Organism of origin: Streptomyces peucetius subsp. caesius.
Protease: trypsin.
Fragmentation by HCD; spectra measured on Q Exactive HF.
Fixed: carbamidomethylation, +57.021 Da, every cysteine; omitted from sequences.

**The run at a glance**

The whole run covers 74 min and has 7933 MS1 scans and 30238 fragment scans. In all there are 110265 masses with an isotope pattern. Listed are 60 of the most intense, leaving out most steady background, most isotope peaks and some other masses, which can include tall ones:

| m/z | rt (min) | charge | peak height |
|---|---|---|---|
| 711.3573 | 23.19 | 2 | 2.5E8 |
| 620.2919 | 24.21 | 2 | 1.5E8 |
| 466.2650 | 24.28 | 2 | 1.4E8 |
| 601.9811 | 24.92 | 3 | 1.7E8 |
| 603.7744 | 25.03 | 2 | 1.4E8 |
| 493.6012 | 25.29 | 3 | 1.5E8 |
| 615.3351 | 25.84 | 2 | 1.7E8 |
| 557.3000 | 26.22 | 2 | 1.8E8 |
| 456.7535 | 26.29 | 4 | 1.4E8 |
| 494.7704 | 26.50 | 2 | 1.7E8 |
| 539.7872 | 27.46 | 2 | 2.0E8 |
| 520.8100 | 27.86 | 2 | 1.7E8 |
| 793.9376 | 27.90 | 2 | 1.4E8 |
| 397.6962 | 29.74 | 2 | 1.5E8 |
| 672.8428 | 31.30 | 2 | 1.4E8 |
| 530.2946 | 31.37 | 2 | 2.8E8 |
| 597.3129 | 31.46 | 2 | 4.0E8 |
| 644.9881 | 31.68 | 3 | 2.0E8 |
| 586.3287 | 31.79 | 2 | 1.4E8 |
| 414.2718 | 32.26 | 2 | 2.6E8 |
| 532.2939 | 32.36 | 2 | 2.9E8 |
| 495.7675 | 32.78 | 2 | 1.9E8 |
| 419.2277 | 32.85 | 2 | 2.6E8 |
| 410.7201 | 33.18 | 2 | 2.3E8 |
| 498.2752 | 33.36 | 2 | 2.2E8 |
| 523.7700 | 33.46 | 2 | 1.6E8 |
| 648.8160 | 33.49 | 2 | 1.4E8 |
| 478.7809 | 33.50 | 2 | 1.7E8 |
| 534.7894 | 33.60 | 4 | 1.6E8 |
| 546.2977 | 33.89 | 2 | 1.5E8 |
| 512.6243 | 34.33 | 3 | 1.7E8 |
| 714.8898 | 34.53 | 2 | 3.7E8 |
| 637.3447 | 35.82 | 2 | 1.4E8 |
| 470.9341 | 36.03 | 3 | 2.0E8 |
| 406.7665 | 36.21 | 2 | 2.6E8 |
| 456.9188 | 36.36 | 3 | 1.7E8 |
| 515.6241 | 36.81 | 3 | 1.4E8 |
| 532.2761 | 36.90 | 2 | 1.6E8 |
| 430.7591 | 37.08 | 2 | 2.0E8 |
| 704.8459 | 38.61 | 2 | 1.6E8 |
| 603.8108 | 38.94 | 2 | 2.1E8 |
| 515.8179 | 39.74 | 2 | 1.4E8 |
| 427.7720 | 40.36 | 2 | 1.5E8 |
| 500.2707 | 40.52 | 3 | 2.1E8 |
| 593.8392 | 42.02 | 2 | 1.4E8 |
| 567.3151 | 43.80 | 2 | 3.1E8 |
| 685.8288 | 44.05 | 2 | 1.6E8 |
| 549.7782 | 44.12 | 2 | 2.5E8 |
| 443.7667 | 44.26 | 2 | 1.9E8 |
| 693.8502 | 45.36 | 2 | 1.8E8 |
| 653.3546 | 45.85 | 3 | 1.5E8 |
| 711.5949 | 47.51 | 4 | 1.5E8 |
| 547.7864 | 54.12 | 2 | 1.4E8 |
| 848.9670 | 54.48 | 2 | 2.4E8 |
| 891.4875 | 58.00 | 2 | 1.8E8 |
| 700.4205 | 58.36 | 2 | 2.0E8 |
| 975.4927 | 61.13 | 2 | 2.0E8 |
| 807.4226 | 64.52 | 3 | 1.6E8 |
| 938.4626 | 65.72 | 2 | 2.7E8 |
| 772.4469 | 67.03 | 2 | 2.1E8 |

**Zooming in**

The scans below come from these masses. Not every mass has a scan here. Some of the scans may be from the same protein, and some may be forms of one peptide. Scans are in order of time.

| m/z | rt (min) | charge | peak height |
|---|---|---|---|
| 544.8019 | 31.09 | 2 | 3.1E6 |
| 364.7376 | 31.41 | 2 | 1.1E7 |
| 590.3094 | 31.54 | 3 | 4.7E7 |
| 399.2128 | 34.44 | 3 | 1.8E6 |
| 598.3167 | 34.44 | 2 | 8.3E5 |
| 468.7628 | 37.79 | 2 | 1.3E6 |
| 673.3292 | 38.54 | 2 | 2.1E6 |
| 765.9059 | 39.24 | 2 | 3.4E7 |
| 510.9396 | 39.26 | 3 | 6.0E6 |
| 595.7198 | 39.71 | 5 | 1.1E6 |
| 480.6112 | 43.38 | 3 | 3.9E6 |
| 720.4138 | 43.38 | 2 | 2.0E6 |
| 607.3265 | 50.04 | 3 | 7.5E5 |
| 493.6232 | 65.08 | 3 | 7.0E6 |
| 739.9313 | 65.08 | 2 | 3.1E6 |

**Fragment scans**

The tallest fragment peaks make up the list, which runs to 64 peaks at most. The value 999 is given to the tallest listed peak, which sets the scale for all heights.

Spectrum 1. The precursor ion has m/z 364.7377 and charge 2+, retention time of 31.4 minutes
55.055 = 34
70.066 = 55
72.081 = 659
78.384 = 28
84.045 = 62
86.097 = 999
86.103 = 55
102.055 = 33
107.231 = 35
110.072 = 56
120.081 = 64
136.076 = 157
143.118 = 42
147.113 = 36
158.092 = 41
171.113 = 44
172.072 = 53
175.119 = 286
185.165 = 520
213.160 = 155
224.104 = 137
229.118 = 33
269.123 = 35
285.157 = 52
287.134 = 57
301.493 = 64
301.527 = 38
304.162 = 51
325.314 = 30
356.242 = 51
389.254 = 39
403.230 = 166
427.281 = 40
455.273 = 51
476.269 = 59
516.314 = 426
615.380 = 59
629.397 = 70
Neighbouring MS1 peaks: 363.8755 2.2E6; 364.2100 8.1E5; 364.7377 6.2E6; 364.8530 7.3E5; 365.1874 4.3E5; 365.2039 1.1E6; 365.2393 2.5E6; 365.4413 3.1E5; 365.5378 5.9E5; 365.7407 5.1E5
Assigned peaks: nothing assigned
Leading candidate: none found

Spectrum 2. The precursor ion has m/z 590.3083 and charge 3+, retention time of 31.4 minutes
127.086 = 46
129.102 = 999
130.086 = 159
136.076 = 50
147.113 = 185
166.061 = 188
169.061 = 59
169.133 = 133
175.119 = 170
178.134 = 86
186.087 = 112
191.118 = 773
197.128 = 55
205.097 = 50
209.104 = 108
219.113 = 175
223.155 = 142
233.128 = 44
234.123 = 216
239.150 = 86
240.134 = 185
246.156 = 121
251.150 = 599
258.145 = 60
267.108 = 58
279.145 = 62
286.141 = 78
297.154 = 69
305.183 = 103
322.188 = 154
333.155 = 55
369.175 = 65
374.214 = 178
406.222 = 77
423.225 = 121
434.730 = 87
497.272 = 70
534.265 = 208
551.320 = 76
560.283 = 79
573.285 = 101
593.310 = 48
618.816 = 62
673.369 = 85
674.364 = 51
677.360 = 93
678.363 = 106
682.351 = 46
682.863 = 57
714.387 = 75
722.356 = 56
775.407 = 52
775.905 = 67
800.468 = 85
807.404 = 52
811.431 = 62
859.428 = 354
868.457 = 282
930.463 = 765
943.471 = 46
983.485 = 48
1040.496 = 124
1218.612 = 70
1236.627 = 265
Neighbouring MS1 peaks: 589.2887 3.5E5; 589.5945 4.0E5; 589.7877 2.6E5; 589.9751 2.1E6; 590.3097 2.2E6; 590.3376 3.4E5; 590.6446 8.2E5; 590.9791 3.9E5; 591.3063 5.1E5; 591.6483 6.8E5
Assigned peaks: y(1) +K = 147.113; b(2) +AH = 209.104; b(3) +I = 322.188; b(4)(2+) +D = 219.113; b(6) +VG = 593.310; b(6)(2+) = 297.154; b(9) +FWG = 983.485; b(10) +G = 1040.496; y(1)-H2O = 129.102; y(1)-NH3 = 130.086; b(7)-H2O = 722.356
Leading candidate: AHIDVGFWGGAIPSN(deam)VK
Match probability: 50%
Protein: allantoinase (allB, A0ABY6ILE4), if the peptide is right

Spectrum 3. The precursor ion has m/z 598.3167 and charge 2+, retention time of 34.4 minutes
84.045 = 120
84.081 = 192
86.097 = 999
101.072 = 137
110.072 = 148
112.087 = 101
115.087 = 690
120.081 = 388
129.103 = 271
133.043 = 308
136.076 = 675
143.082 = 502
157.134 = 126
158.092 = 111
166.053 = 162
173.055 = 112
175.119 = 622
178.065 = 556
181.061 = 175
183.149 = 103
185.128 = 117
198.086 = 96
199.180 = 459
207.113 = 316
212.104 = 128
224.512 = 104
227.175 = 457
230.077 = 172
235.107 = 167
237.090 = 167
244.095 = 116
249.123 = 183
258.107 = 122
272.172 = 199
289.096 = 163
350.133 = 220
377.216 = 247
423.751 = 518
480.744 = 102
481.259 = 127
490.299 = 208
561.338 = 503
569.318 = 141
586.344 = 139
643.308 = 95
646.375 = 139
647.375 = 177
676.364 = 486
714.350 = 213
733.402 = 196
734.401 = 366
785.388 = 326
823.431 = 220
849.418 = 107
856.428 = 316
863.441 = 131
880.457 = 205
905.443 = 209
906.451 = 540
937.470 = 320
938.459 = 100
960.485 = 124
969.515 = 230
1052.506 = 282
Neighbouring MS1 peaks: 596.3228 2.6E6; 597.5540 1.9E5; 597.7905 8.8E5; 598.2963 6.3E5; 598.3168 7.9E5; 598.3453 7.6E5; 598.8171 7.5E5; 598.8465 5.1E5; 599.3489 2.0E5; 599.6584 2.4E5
Assigned peaks: y(1) +R = 175.119; y(2) +P = 272.172; y(5) +ASR = 586.344; y(7)(2+) +FL = 423.751; y(8)(2+) +D = 481.259; b(2) +YA = 235.107; b(3) +D = 350.133; y(1)-NH3 = 158.092; y(5)-NH3 = 569.318; b(8)-H2O = 906.451; a(2) = 207.113; immonium L/I = 86.097; immonium R-NH3 = 112.087; immonium F = 120.081; immonium Y = 136.076
Leading candidate: YADFLASRPR
Match probability: 98%
Protein: allantoinase (allB, A0ABY6ILE4)
Likely also present: AADGGFDAITTR, 2+, precursor 597.79. Ions: b(2) = 143.082; b(3) = 258.107; y(3) = 377.216; y(4) = 490.299; y(5) = 561.338; y(6) = 676.364; y(7) = 823.431; y(8) = 880.457; y(9) = 937.470; y(10) = 1052.506

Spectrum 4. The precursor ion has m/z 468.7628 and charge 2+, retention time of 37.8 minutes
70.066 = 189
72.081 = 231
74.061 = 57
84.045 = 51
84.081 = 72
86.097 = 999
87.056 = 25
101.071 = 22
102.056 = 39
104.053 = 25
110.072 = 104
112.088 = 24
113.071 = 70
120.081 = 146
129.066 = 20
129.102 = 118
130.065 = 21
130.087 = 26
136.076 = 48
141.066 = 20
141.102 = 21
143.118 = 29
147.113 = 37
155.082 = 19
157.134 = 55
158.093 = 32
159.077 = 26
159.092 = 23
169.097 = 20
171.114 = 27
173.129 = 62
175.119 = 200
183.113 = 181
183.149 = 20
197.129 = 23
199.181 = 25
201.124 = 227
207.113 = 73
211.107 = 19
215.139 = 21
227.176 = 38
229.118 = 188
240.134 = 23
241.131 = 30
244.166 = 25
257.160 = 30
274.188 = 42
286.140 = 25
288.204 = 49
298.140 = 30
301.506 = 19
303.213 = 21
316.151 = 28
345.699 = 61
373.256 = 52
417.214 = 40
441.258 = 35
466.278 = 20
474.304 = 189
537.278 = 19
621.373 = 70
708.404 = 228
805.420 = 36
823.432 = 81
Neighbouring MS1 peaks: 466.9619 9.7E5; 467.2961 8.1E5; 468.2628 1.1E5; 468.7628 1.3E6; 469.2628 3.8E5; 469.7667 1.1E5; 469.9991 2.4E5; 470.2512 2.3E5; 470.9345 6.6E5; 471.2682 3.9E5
Assigned peaks: y(1) +R = 175.119; y(2) +V = 274.188; y(3) +V = 373.256; y(4) +T = 474.304; y(5) +F = 621.373; y(6) +S = 708.404; y(7) +D = 823.432; b(2) +LD = 229.118; b(3) +S = 316.151; y(1)-NH3 = 158.093; y(2)-NH3 = 257.160; y(6)-H2O(2+) = 345.699; y(7)-H2O = 805.420; b(2)-H2O = 211.107; b(3)-H2O = 298.140; a(2) = 201.124; immonium V = 72.081; immonium T = 74.061; immonium L/I = 86.097; immonium R-NH3 = 112.088; immonium F = 120.081
Leading candidate: LDSFTVVR
Match probability: 99%

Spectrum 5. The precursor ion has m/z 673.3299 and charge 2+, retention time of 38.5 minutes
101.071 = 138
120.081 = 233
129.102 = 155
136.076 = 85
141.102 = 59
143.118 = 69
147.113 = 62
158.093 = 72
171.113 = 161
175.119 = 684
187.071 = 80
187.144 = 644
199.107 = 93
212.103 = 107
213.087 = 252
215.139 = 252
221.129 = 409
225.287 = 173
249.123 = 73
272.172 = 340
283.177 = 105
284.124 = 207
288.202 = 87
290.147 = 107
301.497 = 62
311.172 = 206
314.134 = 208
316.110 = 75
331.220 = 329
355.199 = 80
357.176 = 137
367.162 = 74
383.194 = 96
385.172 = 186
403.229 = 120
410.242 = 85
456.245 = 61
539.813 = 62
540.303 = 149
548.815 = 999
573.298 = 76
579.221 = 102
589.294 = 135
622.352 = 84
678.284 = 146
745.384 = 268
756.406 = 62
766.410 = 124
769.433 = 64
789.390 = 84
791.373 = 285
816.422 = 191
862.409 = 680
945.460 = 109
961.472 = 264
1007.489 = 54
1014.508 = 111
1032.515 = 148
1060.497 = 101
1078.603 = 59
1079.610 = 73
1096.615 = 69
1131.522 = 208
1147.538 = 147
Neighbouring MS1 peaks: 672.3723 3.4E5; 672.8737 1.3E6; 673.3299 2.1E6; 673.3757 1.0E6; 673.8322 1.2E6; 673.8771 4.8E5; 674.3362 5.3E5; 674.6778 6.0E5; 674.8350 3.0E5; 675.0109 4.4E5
Assigned peaks: y(1) +R = 175.119; y(2) +D = 290.147; y(4) +CE = 579.221; y(5) +V = 678.284; y(6) +L = 791.373; y(7) +A = 862.409; y(8) +V = 961.472; y(9) +A = 1032.515; y(10) +D = 1147.538; b(2) +TP = 199.107; b(3) +D = 314.134; b(4) +A = 385.172; y(1)-NH3 = 158.093; y(9)-H2O = 1014.508; b(4)-H2O = 367.162; a(2) = 171.113; a(4) = 357.176; int(PDA) = 284.124; int(PDAV) = 383.194
Leading candidate: TPDAVALVCEDR
Match probability: 90%

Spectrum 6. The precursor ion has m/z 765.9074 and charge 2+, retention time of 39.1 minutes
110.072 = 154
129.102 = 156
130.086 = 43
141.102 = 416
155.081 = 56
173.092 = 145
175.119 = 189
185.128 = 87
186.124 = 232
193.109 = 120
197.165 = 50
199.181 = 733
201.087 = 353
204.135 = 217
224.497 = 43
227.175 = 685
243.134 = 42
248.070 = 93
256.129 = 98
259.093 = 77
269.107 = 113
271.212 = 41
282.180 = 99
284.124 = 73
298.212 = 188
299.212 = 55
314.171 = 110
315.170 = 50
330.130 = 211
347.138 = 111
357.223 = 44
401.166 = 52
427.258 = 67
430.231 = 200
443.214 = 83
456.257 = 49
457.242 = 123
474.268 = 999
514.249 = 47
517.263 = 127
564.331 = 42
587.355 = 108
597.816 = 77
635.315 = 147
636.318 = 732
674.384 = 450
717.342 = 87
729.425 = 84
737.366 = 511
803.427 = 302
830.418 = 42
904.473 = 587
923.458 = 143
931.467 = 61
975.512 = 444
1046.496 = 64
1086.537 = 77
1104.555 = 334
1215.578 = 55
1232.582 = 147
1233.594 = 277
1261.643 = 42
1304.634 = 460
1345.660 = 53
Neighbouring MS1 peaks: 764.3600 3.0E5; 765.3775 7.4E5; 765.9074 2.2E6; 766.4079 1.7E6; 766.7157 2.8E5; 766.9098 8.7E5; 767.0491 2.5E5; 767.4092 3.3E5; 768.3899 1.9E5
Assigned peaks: y(1) +R = 175.119; y(4) +PTT = 474.268; y(5) +I = 587.355; y(6) +S = 674.384; y(7) +E = 803.427; y(8) +T = 904.473; y(9) +A = 975.512; y(10) +E = 1104.555; y(11) +E = 1233.594; y(12) +A = 1304.634; b(2) +LL = 227.175; b(3) +A = 298.212; b(4) +E = 427.258; y(4)-H2O = 456.257; y(4)-NH3 = 457.242; y(10)-H2O = 1086.537; y(11)-H2O = 1215.578; a(2) = 199.181; int(AT-H2O) = 155.081; int(AT) = 173.092; int(LA) = 185.128; int(AE) = 201.087; int(EE) = 259.093; int(LAE) = 314.171; int(AEE) = 330.130; int(AEEA) = 401.166; int(LAEE) = 443.214
Leading candidate: LLAEEATESIPTTR
Match probability: 99%

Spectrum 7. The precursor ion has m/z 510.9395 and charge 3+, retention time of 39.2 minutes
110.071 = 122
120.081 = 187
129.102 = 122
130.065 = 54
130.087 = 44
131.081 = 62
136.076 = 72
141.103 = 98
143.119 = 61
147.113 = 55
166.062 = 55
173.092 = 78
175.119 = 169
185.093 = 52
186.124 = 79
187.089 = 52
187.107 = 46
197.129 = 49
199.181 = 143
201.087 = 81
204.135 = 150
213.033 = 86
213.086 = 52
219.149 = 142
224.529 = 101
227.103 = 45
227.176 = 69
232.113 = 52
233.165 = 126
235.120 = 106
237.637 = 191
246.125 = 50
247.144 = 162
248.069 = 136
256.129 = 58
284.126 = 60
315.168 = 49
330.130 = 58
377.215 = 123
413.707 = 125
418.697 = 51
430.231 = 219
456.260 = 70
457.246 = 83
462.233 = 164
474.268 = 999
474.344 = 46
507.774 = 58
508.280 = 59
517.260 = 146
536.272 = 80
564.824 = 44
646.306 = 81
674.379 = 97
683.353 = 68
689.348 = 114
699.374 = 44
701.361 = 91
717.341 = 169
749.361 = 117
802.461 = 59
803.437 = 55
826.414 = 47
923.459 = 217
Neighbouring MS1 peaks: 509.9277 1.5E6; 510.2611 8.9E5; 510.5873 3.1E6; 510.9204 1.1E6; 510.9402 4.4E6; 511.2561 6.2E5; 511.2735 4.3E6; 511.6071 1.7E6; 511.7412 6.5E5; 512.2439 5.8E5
Same neutral mass as scan 6, at another charge and at about the same time. Recurring here: scan 6's b(2), y(1), y(4), y(6) and y(7).
Assigned peaks: y(1) +R = 175.119; y(3) +TT = 377.215; y(4) +P = 474.268; y(4)(2+) = 237.637; y(6) +SI = 674.379; y(7) +E = 803.437; b(2) +LL = 227.176; y(4)-H2O = 456.260; y(4)-NH3 = 457.246; a(2) = 199.181; int(AEE) = 330.130
Leading candidate: LLAEEATESIPTTR
Match probability: 90%

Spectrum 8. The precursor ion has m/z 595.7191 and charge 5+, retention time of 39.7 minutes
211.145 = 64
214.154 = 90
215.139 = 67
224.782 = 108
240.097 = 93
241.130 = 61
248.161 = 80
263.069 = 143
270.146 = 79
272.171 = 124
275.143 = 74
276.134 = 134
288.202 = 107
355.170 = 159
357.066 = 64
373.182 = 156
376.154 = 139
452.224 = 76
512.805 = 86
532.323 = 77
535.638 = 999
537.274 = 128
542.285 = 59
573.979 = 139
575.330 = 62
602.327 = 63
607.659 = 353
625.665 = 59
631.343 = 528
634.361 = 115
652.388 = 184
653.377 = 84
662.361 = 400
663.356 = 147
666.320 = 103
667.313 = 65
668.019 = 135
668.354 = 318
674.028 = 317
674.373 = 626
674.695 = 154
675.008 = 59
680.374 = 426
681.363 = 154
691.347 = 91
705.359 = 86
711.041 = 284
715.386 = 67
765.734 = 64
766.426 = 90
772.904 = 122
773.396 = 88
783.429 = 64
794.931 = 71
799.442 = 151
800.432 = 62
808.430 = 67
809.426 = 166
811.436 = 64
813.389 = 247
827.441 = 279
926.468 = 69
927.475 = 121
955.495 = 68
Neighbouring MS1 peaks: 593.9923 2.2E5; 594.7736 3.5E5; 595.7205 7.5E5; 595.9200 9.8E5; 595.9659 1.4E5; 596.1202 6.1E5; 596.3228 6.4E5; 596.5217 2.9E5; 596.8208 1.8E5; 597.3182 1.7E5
Assigned peaks: y(2) +PR = 272.171; y(9)(2+) = 512.805; y(12)(2+) +PPE = 674.373; y(14)(3+) +TR = 535.638; y(15)(3+) +D = 573.979; y(16)(3+) +T = 607.659; y(17)(3+) +A = 631.343; y(18)(3+) +Q = 674.028; y(20)(3+) +FQ = 765.734; b(3) +ESR = 373.182; b(6) +PPL = 680.374; b(7) +F = 827.441; b(8) +Q = 955.495; b(9)(2+) +Q = 542.285; y(7)-NH3 = 766.426; b(3)-H2O = 355.170; b(4)-H2O = 452.224; b(5)-H2O(2+) = 275.143; b(6)-H2O = 662.361; b(6)-NH3 = 663.356; b(7)-H2O = 809.426; a(7) = 799.442; int(PL) = 211.145; int(FQ) = 276.134
Leading candidate: ESRPPLFQQATDTRPPELQAQGVRPR
Match probability: 90%
Likely also present: M(ox)DLFEYQAR, 2+, precursor 594.77. Ions: b(2) = 263.069; b(3) = 376.154; y(4) = 537.274; y(5) = 666.320; y(6) = 813.389; y(7) = 926.468

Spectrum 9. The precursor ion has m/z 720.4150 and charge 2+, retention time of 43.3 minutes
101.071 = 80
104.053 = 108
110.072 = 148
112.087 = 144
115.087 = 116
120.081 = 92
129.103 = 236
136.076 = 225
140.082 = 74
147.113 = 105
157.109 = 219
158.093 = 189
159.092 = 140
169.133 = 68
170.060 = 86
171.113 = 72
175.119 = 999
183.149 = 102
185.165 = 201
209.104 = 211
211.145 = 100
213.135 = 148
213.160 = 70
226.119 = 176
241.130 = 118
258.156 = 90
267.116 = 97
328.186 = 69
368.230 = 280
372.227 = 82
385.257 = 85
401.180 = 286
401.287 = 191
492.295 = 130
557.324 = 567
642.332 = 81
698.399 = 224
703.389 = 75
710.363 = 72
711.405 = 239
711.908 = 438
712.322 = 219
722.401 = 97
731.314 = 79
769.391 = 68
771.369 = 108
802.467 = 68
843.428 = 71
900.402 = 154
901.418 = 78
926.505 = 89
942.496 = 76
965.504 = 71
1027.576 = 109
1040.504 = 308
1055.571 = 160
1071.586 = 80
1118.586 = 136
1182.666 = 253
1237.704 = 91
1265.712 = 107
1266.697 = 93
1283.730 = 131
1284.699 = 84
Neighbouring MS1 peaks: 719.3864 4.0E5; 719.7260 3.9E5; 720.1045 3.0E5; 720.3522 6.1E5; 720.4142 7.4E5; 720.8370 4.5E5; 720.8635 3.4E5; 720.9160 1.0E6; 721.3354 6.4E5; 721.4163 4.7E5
Assigned peaks: y(1) +R = 175.119; y(3) +PL = 385.257; y(11) = 1182.666; y(12) +T = 1283.730; b(2) +RT = 258.156; b(6) = 642.332; b(8) +SN = 843.428; b(9) +V = 942.496; b(10) +L = 1055.571; b(12) +PL = 1265.712; y(1)-H2O = 157.109; y(1)-NH3 = 158.093; y(3)-NH3 = 368.230; y(12)-NH3 = 1266.697; b(2)-NH3 = 241.130; a(10) = 1027.576; prec-H2O(2+) = 711.405; prec-NH3(2+) = 711.908; immonium M = 104.053; immonium R-NH3 = 112.087
Leading candidate: RTPGMVSNVLPLR
Match probability: 99%
Likely also present: REDGSWPFAGYR, 2+, precursor 720.84. Ions: b(3) = 401.180; y(6) = 710.363; b(6) = 731.314; y(9) = 1040.504

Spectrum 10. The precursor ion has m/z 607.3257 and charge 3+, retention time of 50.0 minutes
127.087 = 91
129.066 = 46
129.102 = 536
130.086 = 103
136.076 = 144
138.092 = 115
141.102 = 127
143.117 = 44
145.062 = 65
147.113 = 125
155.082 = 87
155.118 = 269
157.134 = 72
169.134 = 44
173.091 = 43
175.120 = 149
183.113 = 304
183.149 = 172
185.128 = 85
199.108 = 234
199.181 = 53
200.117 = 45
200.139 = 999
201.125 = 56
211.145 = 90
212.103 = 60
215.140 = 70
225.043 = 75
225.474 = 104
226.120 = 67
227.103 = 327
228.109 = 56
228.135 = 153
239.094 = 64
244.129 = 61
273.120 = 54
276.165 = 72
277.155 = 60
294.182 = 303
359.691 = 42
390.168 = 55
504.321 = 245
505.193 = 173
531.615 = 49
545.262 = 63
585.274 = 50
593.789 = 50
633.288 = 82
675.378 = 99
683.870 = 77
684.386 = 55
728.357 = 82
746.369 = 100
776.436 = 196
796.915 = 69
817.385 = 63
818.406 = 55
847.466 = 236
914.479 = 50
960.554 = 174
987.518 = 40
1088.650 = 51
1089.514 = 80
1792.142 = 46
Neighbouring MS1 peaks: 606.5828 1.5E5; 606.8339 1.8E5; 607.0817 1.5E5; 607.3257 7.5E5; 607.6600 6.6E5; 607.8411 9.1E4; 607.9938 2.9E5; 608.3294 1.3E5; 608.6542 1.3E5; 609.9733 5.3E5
Assigned peaks: y(1) +K = 147.113; y(2) +F = 294.182; y(4) +PI = 504.321; y(6) +GN = 675.378; y(7) +T = 776.436; y(8) +A = 847.466; y(9) +L = 960.554; y(10) +K = 1088.650; y(12)(2+) +YD = 683.870; y(14)(2+) +PE = 796.915; y(14)(3+) = 531.615; b(2) +NL = 228.135; y(1)-H2O = 129.102; y(1)-NH3 = 130.086; y(2)-NH3 = 277.155; a(2) = 200.139; int(TGN) = 273.120; int(PEY) = 390.168; int(PEYD) = 505.193; int(PEYDK) = 633.288; int(PEYDKL) = 746.369; immonium Y = 136.076
Leading candidate: NLPEYDKLATGNPIFK
Match probability: 99%
Protein: NADH-quinone oxidoreductase subunit D (nuoD, A0ABY6I9R2)

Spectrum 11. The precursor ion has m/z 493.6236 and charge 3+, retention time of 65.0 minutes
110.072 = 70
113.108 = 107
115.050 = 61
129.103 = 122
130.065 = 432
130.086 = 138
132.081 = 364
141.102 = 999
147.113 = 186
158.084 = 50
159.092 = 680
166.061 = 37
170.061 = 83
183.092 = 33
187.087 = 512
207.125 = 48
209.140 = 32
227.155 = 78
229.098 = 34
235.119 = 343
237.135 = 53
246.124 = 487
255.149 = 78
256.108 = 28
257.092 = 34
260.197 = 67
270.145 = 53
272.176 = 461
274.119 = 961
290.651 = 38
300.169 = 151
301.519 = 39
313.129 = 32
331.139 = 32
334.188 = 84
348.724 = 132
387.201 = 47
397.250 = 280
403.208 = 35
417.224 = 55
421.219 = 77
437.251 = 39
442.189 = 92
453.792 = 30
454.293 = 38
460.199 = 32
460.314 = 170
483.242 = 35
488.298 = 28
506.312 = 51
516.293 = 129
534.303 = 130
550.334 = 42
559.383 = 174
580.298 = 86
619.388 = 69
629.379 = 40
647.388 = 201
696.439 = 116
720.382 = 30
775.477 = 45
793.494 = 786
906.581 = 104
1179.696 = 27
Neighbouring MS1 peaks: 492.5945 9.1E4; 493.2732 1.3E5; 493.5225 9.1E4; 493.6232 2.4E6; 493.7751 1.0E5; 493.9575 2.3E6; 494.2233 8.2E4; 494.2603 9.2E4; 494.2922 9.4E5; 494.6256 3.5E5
Assigned peaks: y(1) +K = 147.113; y(2) +L = 260.197; y(4) +SL = 460.314; y(5) +V = 559.383; y(6) +H = 696.439; y(6)(2+) = 348.724; y(7) +P = 793.494; y(7)(2+) = 397.250; y(8) +L = 906.581; y(8)(2+) = 453.792; y(10) +SW = 1179.696; b(2) +LW = 300.169; b(3) +S = 387.201; y(1)-H2O = 129.103; y(1)-NH3 = 130.086; y(7)-H2O = 775.477; a(2) = 272.176; int(PHV) = 334.188; int(PHVS) = 421.219; int(HVSL) = 437.251; int(WSW-H2O) = 442.189; int(WSW) = 460.199; int(PHVSL) = 534.303; int(PHVSLL) = 647.388; immonium H = 110.072; immonium W = 159.092
Leading candidate: LWSWLPHVSLLK
Match probability: 99%

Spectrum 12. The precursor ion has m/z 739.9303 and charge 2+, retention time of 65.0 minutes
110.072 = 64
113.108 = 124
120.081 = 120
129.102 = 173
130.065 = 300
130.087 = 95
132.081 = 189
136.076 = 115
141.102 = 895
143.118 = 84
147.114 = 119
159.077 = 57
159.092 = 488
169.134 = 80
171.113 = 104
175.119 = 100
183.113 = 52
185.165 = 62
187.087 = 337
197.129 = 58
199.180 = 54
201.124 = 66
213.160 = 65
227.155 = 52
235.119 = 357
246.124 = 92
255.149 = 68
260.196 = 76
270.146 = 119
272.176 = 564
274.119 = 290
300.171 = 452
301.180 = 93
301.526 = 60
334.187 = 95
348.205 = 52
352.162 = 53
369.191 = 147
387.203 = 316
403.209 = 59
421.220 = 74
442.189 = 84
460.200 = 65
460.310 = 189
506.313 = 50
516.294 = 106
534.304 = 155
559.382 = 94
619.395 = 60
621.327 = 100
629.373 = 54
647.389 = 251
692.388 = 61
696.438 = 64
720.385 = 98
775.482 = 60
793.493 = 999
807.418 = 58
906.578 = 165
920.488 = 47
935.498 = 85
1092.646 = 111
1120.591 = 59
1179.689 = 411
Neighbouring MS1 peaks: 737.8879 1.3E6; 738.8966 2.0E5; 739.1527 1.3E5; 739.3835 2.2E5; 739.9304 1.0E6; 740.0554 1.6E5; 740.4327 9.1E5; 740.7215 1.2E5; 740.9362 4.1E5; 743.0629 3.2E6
The same neutral mass as scan 11, in a different charge state and at about the same time. Recurring here: scan 11's y(1), y(2), y(4), y(5), y(6), y(7), y(8) and y(10).
Assigned peaks: y(1) +K = 147.114; y(2) +L = 260.196; y(4) +SL = 460.310; y(5) +V = 559.382; y(6) +H = 696.438; y(7) +P = 793.493; y(8) +L = 906.578; y(9) +W = 1092.646; y(10) +S = 1179.689; b(2) +LW = 300.171; b(3) +S = 387.203; b(7) = 920.488; y(1)-H2O = 129.102; y(1)-NH3 = 130.087; y(7)-H2O = 775.482; b(3)-H2O = 369.191; a(2) = 272.176; int(SL-H2O) = 183.113; int(SL) = 201.124; int(PH) = 235.119; int(WS-CO) = 246.124; int(WS) = 274.119; int(PHV) = 334.187; int(LPH) = 348.205; int(PHVS) = 421.220; int(WSW-H2O) = 442.189; int(WSW) = 460.200; int(PHVSL) = 534.304; int(PHVSLL) = 647.389; immonium H = 110.072; immonium W = 159.092
Leading candidate: LWSWLPHVSLLK
Match probability: 99%

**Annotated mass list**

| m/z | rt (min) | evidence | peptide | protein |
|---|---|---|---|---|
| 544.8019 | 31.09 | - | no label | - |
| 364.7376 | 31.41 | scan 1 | no label | - |
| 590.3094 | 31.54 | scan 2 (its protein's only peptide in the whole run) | AHIDVGFWGGAIPSN(deam)VK (uncertain) | allB, if the peptide is right (rests on one peptide) |
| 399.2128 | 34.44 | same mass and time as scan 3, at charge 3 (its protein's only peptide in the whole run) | YADFLASRPR | allB (rests on one peptide) |
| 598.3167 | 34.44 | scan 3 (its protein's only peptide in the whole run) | YADFLASRPR | allB (rests on one peptide) |
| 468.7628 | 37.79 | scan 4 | LDSFTVVR | - |
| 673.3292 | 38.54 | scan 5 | TPDAVALVCEDR | - |
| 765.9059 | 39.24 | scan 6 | LLAEEATESIPTTR | - |
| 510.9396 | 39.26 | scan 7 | LLAEEATESIPTTR | - |
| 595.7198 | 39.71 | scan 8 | ESRPPLFQQATDTRPPELQAQGVRPR | - |
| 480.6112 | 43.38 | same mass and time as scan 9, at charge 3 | RTPGMVSNVLPLR | - |
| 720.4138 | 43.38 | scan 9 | RTPGMVSNVLPLR | - |
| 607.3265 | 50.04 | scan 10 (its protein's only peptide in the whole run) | NLPEYDKLATGNPIFK | nuoD (rests on one peptide) |
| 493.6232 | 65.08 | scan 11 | LWSWLPHVSLLK | - |
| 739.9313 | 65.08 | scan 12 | LWSWLPHVSLLK | - |